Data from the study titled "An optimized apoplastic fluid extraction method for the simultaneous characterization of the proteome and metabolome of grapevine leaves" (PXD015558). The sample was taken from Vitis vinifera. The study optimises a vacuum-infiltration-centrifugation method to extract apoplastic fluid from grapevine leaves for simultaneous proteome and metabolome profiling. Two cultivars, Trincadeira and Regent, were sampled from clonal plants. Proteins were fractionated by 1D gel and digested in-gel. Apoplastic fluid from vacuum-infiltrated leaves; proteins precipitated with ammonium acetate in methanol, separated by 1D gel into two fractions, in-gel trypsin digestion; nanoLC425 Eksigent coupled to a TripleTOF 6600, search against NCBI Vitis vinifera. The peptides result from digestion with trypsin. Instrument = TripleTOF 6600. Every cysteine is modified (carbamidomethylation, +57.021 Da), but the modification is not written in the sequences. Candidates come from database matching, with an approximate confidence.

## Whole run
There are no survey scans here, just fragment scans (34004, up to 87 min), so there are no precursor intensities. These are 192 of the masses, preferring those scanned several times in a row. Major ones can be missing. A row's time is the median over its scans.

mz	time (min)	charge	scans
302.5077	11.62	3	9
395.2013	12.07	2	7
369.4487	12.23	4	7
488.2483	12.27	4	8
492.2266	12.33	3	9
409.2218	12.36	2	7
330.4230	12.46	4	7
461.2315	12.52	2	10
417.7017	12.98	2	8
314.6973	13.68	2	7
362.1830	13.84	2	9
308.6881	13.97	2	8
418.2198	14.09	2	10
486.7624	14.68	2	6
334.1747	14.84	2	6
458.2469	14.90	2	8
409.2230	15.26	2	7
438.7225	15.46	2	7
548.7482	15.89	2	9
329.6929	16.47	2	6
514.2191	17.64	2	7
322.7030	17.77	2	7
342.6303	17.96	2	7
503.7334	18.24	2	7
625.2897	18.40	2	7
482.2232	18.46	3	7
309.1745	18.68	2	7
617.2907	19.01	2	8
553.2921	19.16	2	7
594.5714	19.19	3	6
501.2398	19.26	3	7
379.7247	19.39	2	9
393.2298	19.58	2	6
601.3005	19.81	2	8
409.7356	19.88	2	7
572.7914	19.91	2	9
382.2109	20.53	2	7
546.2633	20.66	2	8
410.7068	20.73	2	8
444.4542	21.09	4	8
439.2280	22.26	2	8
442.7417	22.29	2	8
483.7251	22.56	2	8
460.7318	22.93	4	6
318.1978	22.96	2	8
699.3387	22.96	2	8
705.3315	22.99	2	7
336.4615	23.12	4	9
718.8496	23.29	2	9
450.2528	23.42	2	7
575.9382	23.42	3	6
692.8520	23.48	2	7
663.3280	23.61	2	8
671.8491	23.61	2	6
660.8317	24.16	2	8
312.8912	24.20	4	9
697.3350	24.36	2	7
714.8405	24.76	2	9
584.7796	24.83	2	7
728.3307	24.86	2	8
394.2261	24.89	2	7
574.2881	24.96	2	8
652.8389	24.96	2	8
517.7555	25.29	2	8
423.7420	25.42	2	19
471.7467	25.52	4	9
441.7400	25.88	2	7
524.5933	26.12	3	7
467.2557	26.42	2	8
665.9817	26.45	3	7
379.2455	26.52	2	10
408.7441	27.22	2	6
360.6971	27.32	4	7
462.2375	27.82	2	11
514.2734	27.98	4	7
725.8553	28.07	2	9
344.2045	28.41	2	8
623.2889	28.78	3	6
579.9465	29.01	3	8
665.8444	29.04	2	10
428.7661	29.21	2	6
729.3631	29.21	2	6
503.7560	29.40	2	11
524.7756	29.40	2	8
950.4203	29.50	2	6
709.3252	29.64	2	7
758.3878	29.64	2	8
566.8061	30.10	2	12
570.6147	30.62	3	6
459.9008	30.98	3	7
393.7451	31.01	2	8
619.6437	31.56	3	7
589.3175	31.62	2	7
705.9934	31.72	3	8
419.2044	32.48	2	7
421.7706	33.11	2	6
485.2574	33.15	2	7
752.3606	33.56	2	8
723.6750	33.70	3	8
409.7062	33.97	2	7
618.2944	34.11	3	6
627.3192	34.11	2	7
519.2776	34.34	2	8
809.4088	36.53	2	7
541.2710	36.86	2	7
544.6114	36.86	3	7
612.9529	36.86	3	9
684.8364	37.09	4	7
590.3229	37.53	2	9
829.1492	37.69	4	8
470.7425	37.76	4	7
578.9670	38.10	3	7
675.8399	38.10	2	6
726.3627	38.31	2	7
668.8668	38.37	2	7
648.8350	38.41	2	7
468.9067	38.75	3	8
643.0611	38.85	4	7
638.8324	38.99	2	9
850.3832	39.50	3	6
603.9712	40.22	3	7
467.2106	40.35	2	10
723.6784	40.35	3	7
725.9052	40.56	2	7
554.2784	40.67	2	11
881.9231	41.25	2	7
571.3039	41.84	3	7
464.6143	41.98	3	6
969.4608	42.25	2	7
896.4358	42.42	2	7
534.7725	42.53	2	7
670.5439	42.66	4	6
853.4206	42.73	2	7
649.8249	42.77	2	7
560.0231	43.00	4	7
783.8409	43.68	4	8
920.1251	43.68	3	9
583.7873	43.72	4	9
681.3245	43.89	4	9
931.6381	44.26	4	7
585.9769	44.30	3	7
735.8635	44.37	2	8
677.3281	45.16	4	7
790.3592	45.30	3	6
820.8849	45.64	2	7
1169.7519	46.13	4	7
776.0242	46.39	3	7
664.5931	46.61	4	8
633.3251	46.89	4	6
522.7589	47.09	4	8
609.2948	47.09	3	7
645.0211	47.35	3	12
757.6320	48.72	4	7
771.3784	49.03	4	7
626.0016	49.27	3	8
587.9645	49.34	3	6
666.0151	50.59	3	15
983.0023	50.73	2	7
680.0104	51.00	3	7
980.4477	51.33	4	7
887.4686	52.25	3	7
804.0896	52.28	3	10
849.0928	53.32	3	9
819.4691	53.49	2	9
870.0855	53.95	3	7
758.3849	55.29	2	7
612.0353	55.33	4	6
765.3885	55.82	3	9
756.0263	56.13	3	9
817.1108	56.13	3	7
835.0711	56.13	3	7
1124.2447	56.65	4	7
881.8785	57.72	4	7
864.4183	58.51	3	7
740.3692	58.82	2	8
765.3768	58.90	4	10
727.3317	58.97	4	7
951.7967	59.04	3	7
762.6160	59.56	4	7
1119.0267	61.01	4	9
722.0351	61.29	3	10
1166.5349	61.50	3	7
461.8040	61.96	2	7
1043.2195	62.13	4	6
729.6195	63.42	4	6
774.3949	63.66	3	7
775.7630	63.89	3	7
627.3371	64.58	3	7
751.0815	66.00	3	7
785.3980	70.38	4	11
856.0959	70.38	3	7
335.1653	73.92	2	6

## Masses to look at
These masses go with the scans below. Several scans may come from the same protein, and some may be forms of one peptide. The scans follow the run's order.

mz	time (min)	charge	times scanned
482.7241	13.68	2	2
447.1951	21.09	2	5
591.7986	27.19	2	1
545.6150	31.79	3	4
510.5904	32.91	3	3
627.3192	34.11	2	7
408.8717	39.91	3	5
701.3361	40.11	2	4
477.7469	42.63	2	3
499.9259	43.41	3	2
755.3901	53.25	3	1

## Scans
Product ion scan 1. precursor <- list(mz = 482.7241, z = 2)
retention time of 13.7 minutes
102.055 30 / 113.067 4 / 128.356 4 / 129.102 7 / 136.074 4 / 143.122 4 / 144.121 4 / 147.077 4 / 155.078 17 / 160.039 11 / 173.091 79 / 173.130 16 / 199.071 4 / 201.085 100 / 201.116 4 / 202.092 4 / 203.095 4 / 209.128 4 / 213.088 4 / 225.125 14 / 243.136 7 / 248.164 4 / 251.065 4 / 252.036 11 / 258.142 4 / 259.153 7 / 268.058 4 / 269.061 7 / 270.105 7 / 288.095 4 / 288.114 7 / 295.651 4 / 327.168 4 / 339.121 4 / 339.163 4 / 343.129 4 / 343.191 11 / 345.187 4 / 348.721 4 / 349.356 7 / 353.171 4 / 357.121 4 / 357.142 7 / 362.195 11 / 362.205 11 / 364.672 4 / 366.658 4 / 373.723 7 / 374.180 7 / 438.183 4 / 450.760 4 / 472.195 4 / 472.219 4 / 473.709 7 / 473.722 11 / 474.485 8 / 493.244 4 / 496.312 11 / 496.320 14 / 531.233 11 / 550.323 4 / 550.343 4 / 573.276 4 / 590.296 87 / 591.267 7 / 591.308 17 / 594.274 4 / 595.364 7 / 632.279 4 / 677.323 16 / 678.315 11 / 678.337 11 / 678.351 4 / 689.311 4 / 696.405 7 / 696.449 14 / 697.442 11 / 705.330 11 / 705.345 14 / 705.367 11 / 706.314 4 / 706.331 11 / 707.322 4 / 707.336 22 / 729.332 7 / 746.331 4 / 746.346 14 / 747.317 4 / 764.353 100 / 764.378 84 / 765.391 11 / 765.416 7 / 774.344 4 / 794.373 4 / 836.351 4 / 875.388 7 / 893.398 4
Ions assigned: 102.055 immonium E | 129.102 y1-H2O | 173.091 a2 | 201.085 b2 | 202.092 b2+i | 248.164 y2 | 270.105 b3-H2O | 288.114 b3 | 295.651 y5²⁺ | 339.163 y6²⁺ | 345.187 y3-NH3 | 357.142 b4-H2O | 362.205 y3 | 374.180 y7-NH3²⁺ | 438.183 y8-H2O²⁺ | 472.195 b5 | 473.722 precursor-H2O²⁺ | 493.244 y4 | 573.276 y5-NH3 | 590.296 y5 | 591.308 y5+i | 677.323 y6 | 678.315 y6+i | 678.337 y6+i | 746.346 y7-H2O | 747.317 y7-NH3 | 764.353 y7 | 875.388 y8-H2O | 893.398 y8
Interpretation: AESSPMNTK, confident
From: PI-PLC X domain-containing protein (VvCHDp000112_5, A0A438KIN6)

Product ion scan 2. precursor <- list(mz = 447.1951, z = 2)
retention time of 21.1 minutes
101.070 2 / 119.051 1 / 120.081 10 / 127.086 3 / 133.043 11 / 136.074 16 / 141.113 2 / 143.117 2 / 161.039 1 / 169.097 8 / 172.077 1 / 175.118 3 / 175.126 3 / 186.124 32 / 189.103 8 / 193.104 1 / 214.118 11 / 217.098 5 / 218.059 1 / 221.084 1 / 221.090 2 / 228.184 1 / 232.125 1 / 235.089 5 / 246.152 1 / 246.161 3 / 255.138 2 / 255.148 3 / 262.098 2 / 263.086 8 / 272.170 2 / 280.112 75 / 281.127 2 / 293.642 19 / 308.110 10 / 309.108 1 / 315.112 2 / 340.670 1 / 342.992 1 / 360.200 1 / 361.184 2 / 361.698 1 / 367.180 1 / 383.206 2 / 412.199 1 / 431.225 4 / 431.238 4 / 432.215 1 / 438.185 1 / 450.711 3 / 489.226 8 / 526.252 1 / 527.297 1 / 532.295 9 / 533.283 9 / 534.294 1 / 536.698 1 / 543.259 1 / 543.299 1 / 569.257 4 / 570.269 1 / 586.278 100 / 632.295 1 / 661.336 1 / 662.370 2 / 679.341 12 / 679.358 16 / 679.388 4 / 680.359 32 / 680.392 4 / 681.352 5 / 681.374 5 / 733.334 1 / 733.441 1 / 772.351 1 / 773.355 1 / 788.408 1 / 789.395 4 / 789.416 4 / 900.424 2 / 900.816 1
Ions assigned: 120.081 immonium F | 133.043 a1 | 175.118 y1 | 218.059 int(GC) | 255.148 y2-NH3 | 272.170 y2 | 280.112 a2 | 293.642 y5²⁺ | 308.110 b2 | 309.108 b2+i | 315.112 int(PGC) | 367.180 y6²⁺ | 432.215 y3 | 438.185 precursor-H2O²⁺ | 489.226 y4 | 569.257 y5-NH3 | 570.269 y5-NH3+i | 586.278 y5 | 733.334 y6
Interpretation: CFPGCPR, fairly confident
From: Putative aspartyl protease (VvCHDp000349_0, A0A438FXM4)

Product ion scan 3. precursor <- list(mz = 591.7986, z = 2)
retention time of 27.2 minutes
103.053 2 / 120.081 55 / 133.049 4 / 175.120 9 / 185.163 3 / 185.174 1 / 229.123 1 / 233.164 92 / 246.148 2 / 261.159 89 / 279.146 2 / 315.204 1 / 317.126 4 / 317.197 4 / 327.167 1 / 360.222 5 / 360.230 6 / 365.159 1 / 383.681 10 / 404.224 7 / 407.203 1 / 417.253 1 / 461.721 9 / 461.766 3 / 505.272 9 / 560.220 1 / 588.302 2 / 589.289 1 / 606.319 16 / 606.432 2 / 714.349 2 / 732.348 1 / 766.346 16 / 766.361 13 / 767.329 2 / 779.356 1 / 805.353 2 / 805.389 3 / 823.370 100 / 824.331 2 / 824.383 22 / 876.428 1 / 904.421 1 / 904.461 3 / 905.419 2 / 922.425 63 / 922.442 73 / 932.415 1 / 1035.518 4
Ions assigned: 120.081 immonium F | 175.120 y1 | 229.123 y2-NH3 | 233.164 a2 | 246.148 y2 | 261.159 b2 | 317.126 int(VGC) | 317.197 y3 | 360.230 b3 | 383.681 y7²⁺ | 404.224 y4 | 417.253 b4 | 461.721 y9²⁺ | 505.272 y5 | 588.302 y6-H2O | 589.289 y6-NH3 | 606.319 y6 | 766.346 y7 | 779.356 b7 | 805.353 y8-H2O | 823.370 y8 | 824.383 y8+i | 904.421 y9-H2O | 905.419 y9-NH3 | 922.442 y9 | 1035.518 y10
Interpretation: FLVGCTTSAAR, confident
From: Putative aspartyl protease (VvCHDp000349_0, A0A438FXM4)

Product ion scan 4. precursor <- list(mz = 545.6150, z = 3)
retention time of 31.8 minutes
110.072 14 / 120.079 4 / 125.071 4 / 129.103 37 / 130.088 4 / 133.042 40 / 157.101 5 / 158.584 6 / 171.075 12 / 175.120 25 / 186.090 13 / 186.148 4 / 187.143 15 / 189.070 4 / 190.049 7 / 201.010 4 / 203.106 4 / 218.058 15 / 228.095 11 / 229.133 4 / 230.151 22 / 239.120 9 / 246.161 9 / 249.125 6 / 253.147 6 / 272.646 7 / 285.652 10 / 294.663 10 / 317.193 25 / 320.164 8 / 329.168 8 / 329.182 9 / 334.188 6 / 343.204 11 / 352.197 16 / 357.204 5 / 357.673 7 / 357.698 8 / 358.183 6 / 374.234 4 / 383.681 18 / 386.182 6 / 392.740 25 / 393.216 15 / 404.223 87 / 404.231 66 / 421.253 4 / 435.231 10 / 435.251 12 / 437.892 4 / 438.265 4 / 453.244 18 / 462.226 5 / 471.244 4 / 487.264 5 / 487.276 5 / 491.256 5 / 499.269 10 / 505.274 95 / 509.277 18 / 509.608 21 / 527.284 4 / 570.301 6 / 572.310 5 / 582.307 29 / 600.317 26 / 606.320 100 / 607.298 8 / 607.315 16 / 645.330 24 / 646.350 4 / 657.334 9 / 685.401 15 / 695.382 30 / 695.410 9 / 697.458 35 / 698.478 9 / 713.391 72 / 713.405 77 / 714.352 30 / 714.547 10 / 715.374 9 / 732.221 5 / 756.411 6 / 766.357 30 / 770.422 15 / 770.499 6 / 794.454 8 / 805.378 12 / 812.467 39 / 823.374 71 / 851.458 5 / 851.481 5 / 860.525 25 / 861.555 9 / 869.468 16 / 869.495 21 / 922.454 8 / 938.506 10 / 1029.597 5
Relative to scan 3, this peptide measures about 452.24 Da heavier. Shared peaks include scan 3's y3, y4, y5, y6, y7, y7²⁺, y8 and y9. Moved by the same mass: scan 3's b2 to 713.391 (b6 here), b3 to 812.467 (b7 here), b4 to 869.495 (b8 here).
Ions assigned: 110.072 immonium H | 120.079 immonium F | 129.103 int(VG-CO) | 133.042 immonium C(cam) | 157.101 int(VG) | 175.120 y1 | 187.143 a2 | 203.106 int(TT) | 218.058 int(GC) | 229.133 y2-NH3 | 246.161 y2 | 249.125 int(TF) | 253.147 y5²⁺ | 294.663 y6-H2O²⁺ | 317.193 y3 | 334.188 b3-H2O | 352.197 b3 | 357.204 b6²⁺ | 383.681 y7²⁺ | 386.182 int(HTF) | 404.223 y4 | 435.231 b4-H2O | 435.251 b8²⁺ | 453.244 b4 | 487.264 y5-H2O | 499.269 int(IHTF) | 505.274 y5 | 509.277 y10-H2O²⁺ | 582.307 b5-H2O | 600.317 b5 | 606.320 y6 | 607.298 b11-H2O²⁺ | 607.315 y6+i | 685.401 a6 | 695.382 b6-H2O | 713.391 b6 | 766.357 y7 | 794.454 b7-H2O | 805.378 y8-H2O | 812.467 b7 | 823.374 y8 | 851.481 b8-H2O | 869.495 b8 | 922.454 y9
Interpretation: TIHTFLVGCTTSAAR, confident
From: Putative aspartyl protease (VvCHDp000349_0, A0A438FXM4)

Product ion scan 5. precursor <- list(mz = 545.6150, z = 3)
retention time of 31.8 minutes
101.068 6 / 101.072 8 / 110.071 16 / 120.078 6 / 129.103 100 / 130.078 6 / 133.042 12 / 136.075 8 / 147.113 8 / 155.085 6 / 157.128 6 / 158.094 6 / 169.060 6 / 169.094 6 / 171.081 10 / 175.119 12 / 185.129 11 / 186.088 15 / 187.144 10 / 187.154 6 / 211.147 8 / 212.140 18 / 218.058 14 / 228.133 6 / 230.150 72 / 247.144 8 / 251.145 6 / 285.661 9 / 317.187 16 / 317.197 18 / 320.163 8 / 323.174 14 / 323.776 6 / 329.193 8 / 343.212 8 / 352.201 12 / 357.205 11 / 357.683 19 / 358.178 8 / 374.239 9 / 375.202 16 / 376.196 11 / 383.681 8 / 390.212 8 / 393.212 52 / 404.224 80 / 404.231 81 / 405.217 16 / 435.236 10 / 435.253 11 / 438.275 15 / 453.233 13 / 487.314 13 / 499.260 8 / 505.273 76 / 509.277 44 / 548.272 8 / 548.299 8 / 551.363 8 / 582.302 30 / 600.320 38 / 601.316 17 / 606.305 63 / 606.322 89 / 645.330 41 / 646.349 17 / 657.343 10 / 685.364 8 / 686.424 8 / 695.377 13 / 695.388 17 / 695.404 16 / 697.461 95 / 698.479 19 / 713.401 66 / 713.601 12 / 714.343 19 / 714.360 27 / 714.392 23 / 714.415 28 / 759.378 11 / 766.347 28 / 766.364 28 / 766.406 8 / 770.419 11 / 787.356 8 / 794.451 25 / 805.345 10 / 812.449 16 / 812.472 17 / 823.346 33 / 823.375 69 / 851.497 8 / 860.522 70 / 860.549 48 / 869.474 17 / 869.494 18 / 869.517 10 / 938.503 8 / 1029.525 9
The same precursor as scan 4 and at about the same time. Shared peaks include that scan's y1, y3, y4, y5, y6, y7, y7²⁺ and y8.
Ions assigned: 110.071 immonium H | 133.042 immonium C(cam) | 158.094 y1-NH3 | 175.119 y1 | 187.144 a2 | 317.197 y3 | 352.201 b3 | 357.205 b6²⁺ | 383.681 y7²⁺ | 404.224 y4 | 435.236 b4-H2O | 435.253 b8²⁺ | 505.273 y5 | 582.302 b5-H2O | 600.320 b5 | 601.316 b5+i | 606.322 y6 | 695.388 b6-H2O | 713.401 b6 | 766.347 y7 | 794.451 b7-H2O | 812.472 b7 | 823.375 y8 | 851.497 b8-H2O | 869.494 b8 | 1029.525 b9
Interpretation: TIHTFLVGCTTSAAR, confident
From: Putative aspartyl protease (VvCHDp000349_0, A0A438FXM4)

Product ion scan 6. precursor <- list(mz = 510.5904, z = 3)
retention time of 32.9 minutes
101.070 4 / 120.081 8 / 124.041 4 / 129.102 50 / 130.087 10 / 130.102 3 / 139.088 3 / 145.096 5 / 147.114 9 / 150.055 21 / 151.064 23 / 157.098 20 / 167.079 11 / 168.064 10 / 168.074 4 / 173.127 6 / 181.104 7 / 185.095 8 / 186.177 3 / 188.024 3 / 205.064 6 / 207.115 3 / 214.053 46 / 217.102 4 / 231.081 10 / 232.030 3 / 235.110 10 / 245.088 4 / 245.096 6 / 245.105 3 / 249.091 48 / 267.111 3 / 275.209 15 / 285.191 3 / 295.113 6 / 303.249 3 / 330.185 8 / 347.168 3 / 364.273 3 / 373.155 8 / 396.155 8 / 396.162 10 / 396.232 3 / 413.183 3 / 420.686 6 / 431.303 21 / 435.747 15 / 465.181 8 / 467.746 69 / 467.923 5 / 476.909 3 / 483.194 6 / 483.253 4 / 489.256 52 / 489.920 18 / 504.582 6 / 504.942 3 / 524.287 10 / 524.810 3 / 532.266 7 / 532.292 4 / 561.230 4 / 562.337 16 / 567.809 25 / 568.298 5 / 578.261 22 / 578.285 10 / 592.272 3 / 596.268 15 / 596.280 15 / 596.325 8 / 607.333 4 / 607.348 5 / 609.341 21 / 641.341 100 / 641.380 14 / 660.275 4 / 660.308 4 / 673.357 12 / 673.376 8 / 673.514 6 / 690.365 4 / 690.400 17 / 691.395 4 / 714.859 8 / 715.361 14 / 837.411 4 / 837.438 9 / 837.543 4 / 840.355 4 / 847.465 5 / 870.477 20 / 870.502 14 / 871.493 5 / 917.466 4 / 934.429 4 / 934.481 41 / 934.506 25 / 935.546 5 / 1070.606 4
Ions assigned: 101.070 immonium Q | 120.081 immonium F | 129.102 y1-H2O | 130.087 y1-NH3 | 130.102 y1-H2O+i | 147.114 y1 | 157.098 int(GV) | 185.095 b2-CH4SO | 207.115 int(FS-CO) | 217.102 int(PM[Oxidation]-CO) | 231.081 b2-H2O | 235.110 int(FS) | 245.096 int(PM[Oxidation]) | 249.091 b2 | 275.209 y2 | 285.191 int(GVK) | 295.113 int(M[Oxidation]F) | 373.155 int(PM[Oxidation]Q) | 396.162 b3 | 431.303 y4 | 435.747 y8-CH4SO²⁺ | 465.181 b4-H2O | 467.746 y8²⁺ | 476.909 y12³⁺ | 483.194 b4 | 489.256 precursor-CH4SO³⁺ | 504.582 precursor-H2O³⁺ | 524.287 y9²⁺ | 562.337 y5 | 567.809 y10²⁺ | 578.261 b5-H2O | 596.280 b5 | 609.341 y11-CH4SO²⁺ | 641.341 y11²⁺ | 673.376 y6-NH3 | 690.400 y6 | 691.395 y6+i | 714.859 y12²⁺ | 837.438 y7 | 840.355 b7 | 870.502 y8-CH4SO | 871.493 y8-CH4SO+i | 917.466 y8-NH3 | 934.481 y8 | 1070.606 y10-CH4SO
Interpretation: TM[Oxidation]FSLPM[Oxidation]QMGVKK, confident
From: Putative aspartyl protease (VvCHDp000349_0, A0A438FXM4)

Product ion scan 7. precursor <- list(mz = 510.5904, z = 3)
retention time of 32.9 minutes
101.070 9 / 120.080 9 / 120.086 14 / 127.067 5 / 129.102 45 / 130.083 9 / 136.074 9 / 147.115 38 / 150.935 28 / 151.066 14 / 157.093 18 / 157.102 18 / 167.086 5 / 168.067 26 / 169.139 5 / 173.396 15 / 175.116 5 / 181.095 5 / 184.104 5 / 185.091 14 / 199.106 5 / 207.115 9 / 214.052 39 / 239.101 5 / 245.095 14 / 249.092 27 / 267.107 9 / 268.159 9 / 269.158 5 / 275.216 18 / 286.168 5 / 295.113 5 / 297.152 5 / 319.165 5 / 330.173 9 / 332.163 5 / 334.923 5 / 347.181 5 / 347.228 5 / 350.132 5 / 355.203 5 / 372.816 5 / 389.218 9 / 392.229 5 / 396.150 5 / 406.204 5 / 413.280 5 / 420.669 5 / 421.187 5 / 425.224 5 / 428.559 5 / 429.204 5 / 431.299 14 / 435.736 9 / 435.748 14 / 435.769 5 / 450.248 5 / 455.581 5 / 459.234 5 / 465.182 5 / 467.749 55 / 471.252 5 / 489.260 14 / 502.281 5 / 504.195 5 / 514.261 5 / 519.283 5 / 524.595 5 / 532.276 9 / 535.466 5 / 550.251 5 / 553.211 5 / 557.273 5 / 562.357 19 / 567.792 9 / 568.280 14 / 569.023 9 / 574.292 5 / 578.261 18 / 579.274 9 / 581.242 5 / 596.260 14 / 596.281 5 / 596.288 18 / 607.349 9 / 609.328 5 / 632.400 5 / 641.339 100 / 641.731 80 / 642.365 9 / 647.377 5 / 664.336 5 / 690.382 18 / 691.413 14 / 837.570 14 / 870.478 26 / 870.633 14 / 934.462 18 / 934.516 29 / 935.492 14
Same precursor as scan 6 and at about the same time. Shared peaks include scan 6's b2, b5, y1, y2, y4, y8, y8²⁺ and y11²⁺.
Ions assigned: 101.070 immonium Q | 120.080 immonium F | 129.102 y1-H2O | 130.083 y1-NH3 | 147.115 y1 | 185.091 b2-CH4SO | 249.092 b2 | 275.216 y2 | 332.163 b3-CH4SO | 396.150 b3 | 431.299 y4 | 435.748 y8-CH4SO²⁺ | 459.234 y8-NH3²⁺ | 465.182 b4-H2O | 467.749 y8²⁺ | 489.260 precursor-CH4SO³⁺ | 504.195 int(PM[Oxidation]QM) | 532.276 b5-CH4SO | 562.357 y5 | 567.792 y10²⁺ | 568.280 a5 | 578.261 b5-H2O | 579.274 b5-H2O+i | 596.281 b5 | 641.339 y11²⁺ | 690.382 y6 | 934.462 y8
Interpretation: TM[Oxidation]FSLPM[Oxidation]QMGVKK, confident
From: Putative aspartyl protease (VvCHDp000349_0, A0A438FXM4)

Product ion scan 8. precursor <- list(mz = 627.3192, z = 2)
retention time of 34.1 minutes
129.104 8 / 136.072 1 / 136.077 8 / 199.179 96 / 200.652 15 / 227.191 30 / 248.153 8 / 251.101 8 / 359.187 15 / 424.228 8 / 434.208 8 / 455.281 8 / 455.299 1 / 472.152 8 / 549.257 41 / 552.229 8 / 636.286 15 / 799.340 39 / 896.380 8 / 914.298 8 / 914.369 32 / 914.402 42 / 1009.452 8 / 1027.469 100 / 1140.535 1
Ions assigned: 129.104 y1-H2O | 136.077 immonium Y | 199.179 a2 | 248.153 y2 | 251.101 int(YS) | 359.187 y3-H2O | 434.208 y4 | 455.281 b4 | 549.257 y5 | 636.286 y6 | 799.340 y7 | 896.380 y8-H2O | 914.369 y8 | 1009.452 y9-H2O | 1027.469 y9 | 1140.535 y10
Interpretation: LILDYSDGETK, confident
From: Putative aspartyl protease (VvCHDp000349_0, A0A438FXM4)

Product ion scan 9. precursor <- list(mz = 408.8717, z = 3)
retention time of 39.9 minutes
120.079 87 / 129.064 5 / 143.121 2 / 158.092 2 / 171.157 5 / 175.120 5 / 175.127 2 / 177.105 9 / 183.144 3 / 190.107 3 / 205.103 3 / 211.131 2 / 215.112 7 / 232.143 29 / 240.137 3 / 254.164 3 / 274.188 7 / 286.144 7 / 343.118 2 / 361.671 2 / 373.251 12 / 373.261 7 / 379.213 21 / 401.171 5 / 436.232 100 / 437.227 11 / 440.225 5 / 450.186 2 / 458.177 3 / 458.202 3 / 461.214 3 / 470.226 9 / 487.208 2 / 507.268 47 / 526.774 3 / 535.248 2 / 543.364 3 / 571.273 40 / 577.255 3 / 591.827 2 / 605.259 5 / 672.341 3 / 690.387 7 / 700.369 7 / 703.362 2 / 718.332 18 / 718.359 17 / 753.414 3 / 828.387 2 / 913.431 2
Ions assigned: 120.079 immonium F | 129.064 int(AG) | 158.092 y1-NH3 | 175.120 y1 | 183.144 a2 | 190.107 y3²⁺ | 215.112 y2-NH3 | 232.143 y2 | 286.144 int(PTS) | 379.213 y3 | 401.171 int(PTSD) | 436.232 y4 | 507.268 y5 | 571.273 b6 | 605.259 int(PTSDGF) | 718.332 b7 | 828.387 b9-H2O | 913.431 y9
Interpretation: LPTSDGFAGFGR, confident
From: Putative aspartyl protease (VvCHDp000349_0, A0A438FXM4)

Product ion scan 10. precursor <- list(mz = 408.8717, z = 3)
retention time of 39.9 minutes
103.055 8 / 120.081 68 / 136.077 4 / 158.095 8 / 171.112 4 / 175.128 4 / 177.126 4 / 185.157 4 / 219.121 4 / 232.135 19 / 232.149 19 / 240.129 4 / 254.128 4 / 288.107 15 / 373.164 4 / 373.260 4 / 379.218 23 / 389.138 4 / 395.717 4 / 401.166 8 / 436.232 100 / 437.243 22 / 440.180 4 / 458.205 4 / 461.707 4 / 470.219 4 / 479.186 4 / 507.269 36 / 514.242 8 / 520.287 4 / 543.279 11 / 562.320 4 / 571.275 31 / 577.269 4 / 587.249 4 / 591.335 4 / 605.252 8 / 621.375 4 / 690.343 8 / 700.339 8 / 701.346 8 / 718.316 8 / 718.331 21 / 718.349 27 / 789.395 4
The same precursor as scan 9 and at about the same time. Recurring here: that scan's b6, y3, y4 and y5.
Ions assigned: 120.081 immonium F | 158.095 y1-NH3 | 232.135 y2 | 254.128 y5²⁺ | 379.218 y3 | 401.166 int(PTSD) | 436.232 y4 | 437.243 y4+i | 507.269 y5 | 514.242 b5 | 543.279 a6 | 571.275 b6 | 605.252 int(PTSDGF) | 690.343 a7 | 700.339 b7-H2O | 718.349 b7 | 789.395 b8
Interpretation: LPTSDGFAGFGR, confident
From: Putative aspartyl protease (VvCHDp000349_0, A0A438FXM4)

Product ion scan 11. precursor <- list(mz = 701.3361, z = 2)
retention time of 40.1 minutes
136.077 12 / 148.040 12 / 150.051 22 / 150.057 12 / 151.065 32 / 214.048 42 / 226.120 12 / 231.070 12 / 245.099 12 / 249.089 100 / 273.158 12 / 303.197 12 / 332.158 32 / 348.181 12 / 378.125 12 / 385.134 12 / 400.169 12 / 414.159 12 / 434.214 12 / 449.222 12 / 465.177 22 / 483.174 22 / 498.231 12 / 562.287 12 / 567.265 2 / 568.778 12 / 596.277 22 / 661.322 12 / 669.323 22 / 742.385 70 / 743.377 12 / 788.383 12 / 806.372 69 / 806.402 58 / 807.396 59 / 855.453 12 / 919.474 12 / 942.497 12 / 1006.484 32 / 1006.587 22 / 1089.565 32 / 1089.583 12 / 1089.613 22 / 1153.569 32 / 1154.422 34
Against scan 6, the neutral mass is about 128.09 Da lighter. Shared peaks include scan 6's b2 and b5. Moved by the same mass: that scan's y8 to 806.402 (y7 here).
Ions assigned: 231.070 b2-H2O | 249.089 b2 | 303.197 y3 | 332.158 b3-CH4SO | 465.177 b4-H2O | 483.174 b4 | 562.287 y5 | 568.778 y10-NH3²⁺ | 596.277 b5 | 669.323 precursor-CH4SO²⁺ | 742.385 y7-CH4SO | 743.377 y7-CH4SO+i | 806.402 y7 | 807.396 y7+i | 919.474 y8 | 942.497 y9-CH4SO | 1006.484 y9 | 1089.565 y10-CH4SO | 1153.569 y10
Interpretation: TM[Oxidation]FSLPM[Oxidation]QMGVK, leaning; or TM[Oxidation]FSLPMQM[Oxidation]GVK, doubtful
The doubt is over which residue is modified.
From: Putative aspartyl protease (VvCHDp000349_0, A0A438FXM4)

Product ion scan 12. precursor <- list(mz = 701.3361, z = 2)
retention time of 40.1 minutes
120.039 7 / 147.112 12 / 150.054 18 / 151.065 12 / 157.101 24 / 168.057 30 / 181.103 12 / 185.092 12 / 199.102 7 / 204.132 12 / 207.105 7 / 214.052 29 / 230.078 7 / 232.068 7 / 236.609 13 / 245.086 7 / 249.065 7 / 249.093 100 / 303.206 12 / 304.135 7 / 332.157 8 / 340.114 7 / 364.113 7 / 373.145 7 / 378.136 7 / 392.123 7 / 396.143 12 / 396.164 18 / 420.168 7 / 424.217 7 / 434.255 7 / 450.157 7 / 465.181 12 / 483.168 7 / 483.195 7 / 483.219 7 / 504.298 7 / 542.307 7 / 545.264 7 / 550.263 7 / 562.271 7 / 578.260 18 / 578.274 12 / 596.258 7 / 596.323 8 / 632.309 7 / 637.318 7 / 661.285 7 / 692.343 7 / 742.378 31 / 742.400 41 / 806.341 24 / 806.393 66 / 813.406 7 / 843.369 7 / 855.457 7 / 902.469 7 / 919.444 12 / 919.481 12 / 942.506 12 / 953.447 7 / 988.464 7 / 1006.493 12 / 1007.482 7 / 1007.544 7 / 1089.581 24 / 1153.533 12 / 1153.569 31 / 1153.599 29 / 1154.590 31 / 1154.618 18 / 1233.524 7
Against scan 6, this peptide measures about 128.09 Da lighter. Shared peaks include scan 6's b2, b3, b4 and y1. Moved by the same mass: that scan's y4 to 303.206 (y3 here), y5 to 434.255 (y4 here), y8 to 806.393 (y7 here).
Ions assigned: 147.112 y1 | 185.092 b2-CH4SO | 249.093 b2 | 303.206 y3 | 396.164 b3 | 434.255 y4 | 465.181 b4-H2O | 483.195 b4 | 545.264 y5-NH3 | 578.260 b5-H2O | 692.343 precursor-H2O²⁺ | 742.400 y7-CH4SO | 806.393 y7 | 902.469 y8-NH3 | 919.481 y8 | 942.506 y9-CH4SO | 1006.493 y9 | 1007.482 y9+i | 1089.581 y10-CH4SO | 1153.569 y10 | 1154.590 y10+i
Interpretation: TM[Oxidation]FSLPM[Oxidation]QMGVK, leaning; or TM[Oxidation]FSLPMQM[Oxidation]GVK, doubtful
The doubt is over which residue is modified.
From: Putative aspartyl protease (VvCHDp000349_0, A0A438FXM4)

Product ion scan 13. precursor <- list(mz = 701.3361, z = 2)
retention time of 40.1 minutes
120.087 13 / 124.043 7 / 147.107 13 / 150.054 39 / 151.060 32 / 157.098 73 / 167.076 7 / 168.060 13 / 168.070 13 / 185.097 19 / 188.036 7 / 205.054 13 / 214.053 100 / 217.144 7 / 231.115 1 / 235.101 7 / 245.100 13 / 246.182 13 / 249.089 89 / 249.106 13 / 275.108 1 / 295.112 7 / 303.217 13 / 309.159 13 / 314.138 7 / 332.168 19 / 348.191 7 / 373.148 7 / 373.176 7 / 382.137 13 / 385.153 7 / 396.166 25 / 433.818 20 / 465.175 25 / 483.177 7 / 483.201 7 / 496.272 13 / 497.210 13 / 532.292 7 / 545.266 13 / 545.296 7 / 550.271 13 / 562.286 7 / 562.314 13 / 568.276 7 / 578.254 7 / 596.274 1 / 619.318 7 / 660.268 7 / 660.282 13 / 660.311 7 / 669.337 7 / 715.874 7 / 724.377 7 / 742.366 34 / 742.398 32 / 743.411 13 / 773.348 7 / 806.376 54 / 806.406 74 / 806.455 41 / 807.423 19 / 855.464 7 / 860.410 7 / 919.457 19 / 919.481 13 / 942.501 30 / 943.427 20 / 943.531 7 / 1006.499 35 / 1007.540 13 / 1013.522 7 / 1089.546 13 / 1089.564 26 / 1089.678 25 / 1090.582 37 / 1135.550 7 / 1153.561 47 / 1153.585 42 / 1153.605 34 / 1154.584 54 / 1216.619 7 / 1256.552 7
Compared with scan 6, the neutral mass is about 128.09 Da lighter. The peaks in common include scan 6's b2, b3, b4 and b5. Moved by the same mass: scan 6's y6 to 562.314 (y5 here), y8 to 806.376 (y7 here).
Ions assigned: 185.097 b2-CH4SO | 246.182 y2 | 249.089 b2 | 332.168 b3-CH4SO | 348.191 int(FSL) | 396.166 b3 | 465.175 b4-H2O | 483.201 b4 | 545.266 y5-NH3 | 562.314 y5 | 568.276 y10-H2O²⁺ | 578.254 b5-H2O | 596.274 b5 | 660.282 int(PM[Oxidation]QMGV) | 669.337 precursor-CH4SO²⁺ | 742.398 y7-CH4SO | 743.411 y7-CH4SO+i | 806.376 y7 | 919.481 y8 | 942.501 y9-CH4SO | 1006.499 y9 | 1135.550 y10-H2O | 1153.585 y10 | 1154.584 y10+i
Interpretation: TM[Oxidation]FSLPM[Oxidation]QMGVK, fairly confident; or TM[Oxidation]FSLPMQM[Oxidation]GVK, doubtful
The doubt is over which residue is modified.
From: Putative aspartyl protease (VvCHDp000349_0, A0A438FXM4)

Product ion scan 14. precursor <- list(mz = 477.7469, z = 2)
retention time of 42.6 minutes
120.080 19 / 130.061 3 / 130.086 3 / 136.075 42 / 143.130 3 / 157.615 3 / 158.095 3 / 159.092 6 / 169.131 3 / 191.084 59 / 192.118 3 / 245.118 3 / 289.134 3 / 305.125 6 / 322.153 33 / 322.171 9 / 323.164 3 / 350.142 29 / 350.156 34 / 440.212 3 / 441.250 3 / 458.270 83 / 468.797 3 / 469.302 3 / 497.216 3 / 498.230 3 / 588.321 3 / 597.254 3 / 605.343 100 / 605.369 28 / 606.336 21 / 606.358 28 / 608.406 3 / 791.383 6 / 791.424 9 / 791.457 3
Ions assigned: 120.080 immonium F | 136.075 immonium Y | 158.095 y1-NH3 | 159.092 immonium W | 245.118 y2-NH3 | 322.153 a2 | 350.156 b2 | 441.250 y4-NH3 | 458.270 y4 | 497.216 b3 | 588.321 y5-NH3 | 605.343 y5 | 606.336 y5+i | 791.424 y6
Interpretation: YWFPVSR, confident
From: PI-PLC X domain-containing protein (VvCHDp000112_5, A0A438KIN6)

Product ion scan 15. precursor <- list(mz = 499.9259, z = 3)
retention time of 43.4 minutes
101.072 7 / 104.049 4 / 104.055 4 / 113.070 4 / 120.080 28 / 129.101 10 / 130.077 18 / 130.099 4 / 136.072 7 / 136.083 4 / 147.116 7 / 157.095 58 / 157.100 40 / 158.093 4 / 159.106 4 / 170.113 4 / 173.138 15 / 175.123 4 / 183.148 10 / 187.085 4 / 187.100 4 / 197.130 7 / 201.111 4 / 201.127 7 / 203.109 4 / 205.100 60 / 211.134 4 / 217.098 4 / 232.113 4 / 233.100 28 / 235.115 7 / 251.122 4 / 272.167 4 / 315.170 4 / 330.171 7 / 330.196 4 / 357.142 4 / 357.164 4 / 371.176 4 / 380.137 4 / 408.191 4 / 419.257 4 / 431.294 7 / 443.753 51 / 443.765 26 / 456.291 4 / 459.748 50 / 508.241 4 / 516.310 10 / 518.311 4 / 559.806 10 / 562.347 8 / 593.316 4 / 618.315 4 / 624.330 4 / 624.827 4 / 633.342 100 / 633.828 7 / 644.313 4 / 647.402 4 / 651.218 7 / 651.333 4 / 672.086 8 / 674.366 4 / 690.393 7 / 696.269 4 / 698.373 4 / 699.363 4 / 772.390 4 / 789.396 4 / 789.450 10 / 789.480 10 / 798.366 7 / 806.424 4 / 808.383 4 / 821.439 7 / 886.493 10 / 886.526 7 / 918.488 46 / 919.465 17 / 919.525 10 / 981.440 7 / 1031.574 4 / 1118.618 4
Relative to scan 6, the neutral mass is about 31.99 Da lighter. Recurring here: that scan's y1, y4, y5 and y6.
Ions assigned: 101.072 immonium Q | 104.055 immonium M | 120.080 immonium F | 129.101 y1-H2O | 147.116 y1 | 157.100 int(GV) | 201.127 int(SL) | 205.100 a2 | 233.100 b2 | 357.164 int(PMQ) | 431.294 y4 | 459.748 y8²⁺ | 516.310 y9²⁺ | 559.806 y10²⁺ | 562.347 y5 | 624.330 y11-H2O²⁺ | 624.827 y11-NH3²⁺ | 633.342 y11²⁺ | 690.393 y6 | 808.383 b7 | 821.439 y7 | 918.488 y8 | 1031.574 y9 | 1118.618 y10
Interpretation: TMFSLPMQMGVKK, confident
From: Putative aspartyl protease (VvCHDp000349_0, A0A438FXM4)

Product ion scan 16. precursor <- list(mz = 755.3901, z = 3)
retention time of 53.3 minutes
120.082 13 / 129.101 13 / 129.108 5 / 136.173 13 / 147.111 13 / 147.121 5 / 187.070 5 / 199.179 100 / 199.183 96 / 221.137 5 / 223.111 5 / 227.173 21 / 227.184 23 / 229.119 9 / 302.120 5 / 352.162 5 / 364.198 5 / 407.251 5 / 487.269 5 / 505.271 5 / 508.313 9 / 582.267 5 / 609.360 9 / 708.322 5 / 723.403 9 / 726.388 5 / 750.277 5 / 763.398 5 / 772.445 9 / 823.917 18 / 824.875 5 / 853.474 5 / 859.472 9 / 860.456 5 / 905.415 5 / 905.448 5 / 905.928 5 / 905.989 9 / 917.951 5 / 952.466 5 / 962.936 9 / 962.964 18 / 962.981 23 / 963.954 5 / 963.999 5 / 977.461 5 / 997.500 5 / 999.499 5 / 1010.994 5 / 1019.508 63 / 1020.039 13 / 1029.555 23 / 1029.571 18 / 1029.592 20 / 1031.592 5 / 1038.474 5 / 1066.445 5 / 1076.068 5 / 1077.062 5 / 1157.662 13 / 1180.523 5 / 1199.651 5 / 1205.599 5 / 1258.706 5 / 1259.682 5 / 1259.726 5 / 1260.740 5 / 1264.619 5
Ions assigned: 120.082 immonium F | 129.101 y1-H2O | 147.111 y1 | 187.070 int(GE) | 199.179 a2 | 227.173 b2 | 229.119 int(LD) | 505.271 int(ILDY) | 508.313 y4 | 609.360 y5 | 772.445 y6 | 823.917 y15²⁺ | 859.472 y7 | 905.448 y16²⁺ | 962.964 y17²⁺ | 1010.994 y18-NH3²⁺ | 1019.508 y18²⁺ | 1029.555 y9 | 1076.068 y19²⁺ | 1157.662 y10 | 1258.706 y11 | 1259.726 y11+i | 1260.740 y11+2i
Interpretation: LILDYSDGETKGLSYTTFLK, fairly confident
From: Putative aspartyl protease (VvCHDp000349_0, A0A438FXM4)

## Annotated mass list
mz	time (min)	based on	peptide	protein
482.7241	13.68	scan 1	AESSPMNTK	PI-PLC X domain-containing protein (A0A438KIN6)
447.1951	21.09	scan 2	CFPGCPR	Putative aspartyl protease (A0A438FXM4)
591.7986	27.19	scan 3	FLVGCTTSAAR	Putative aspartyl protease (A0A438FXM4)
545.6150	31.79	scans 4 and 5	TIHTFLVGCTTSAAR	Putative aspartyl protease (A0A438FXM4)
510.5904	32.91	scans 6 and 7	TM[Oxidation]FSLPM[Oxidation]QMGVKK	Putative aspartyl protease (A0A438FXM4)
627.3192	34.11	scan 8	LILDYSDGETK	Putative aspartyl protease (A0A438FXM4)
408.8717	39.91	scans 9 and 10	LPTSDGFAGFGR	Putative aspartyl protease (A0A438FXM4)
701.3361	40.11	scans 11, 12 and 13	TM[Oxidation]FSLPM[Oxidation]QMGVK (site uncertain)	Putative aspartyl protease (A0A438FXM4)
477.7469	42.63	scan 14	YWFPVSR	PI-PLC X domain-containing protein (A0A438KIN6)
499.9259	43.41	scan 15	TMFSLPMQMGVKK	Putative aspartyl protease (A0A438FXM4)
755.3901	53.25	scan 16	LILDYSDGETKGLSYTTFLK	Putative aspartyl protease (A0A438FXM4)

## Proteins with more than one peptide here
- Scans 1 and 14: 2 peptides of PI-PLC X domain-containing protein (VvCHDp000112_5, A0A438KIN6). These scans cover residues 277-283 and 345-353 of its 496 residues.
- Scans 2, 3, 4, 5, 6, 7, 8, 9, 10, 11, 12, 13, 15 and 16: 8 peptides of Putative aspartyl protease (VvCHDp000349_0, A0A438FXM4). These scans cover residues 70-76, 115-154 and 173-192 of its 367 residues.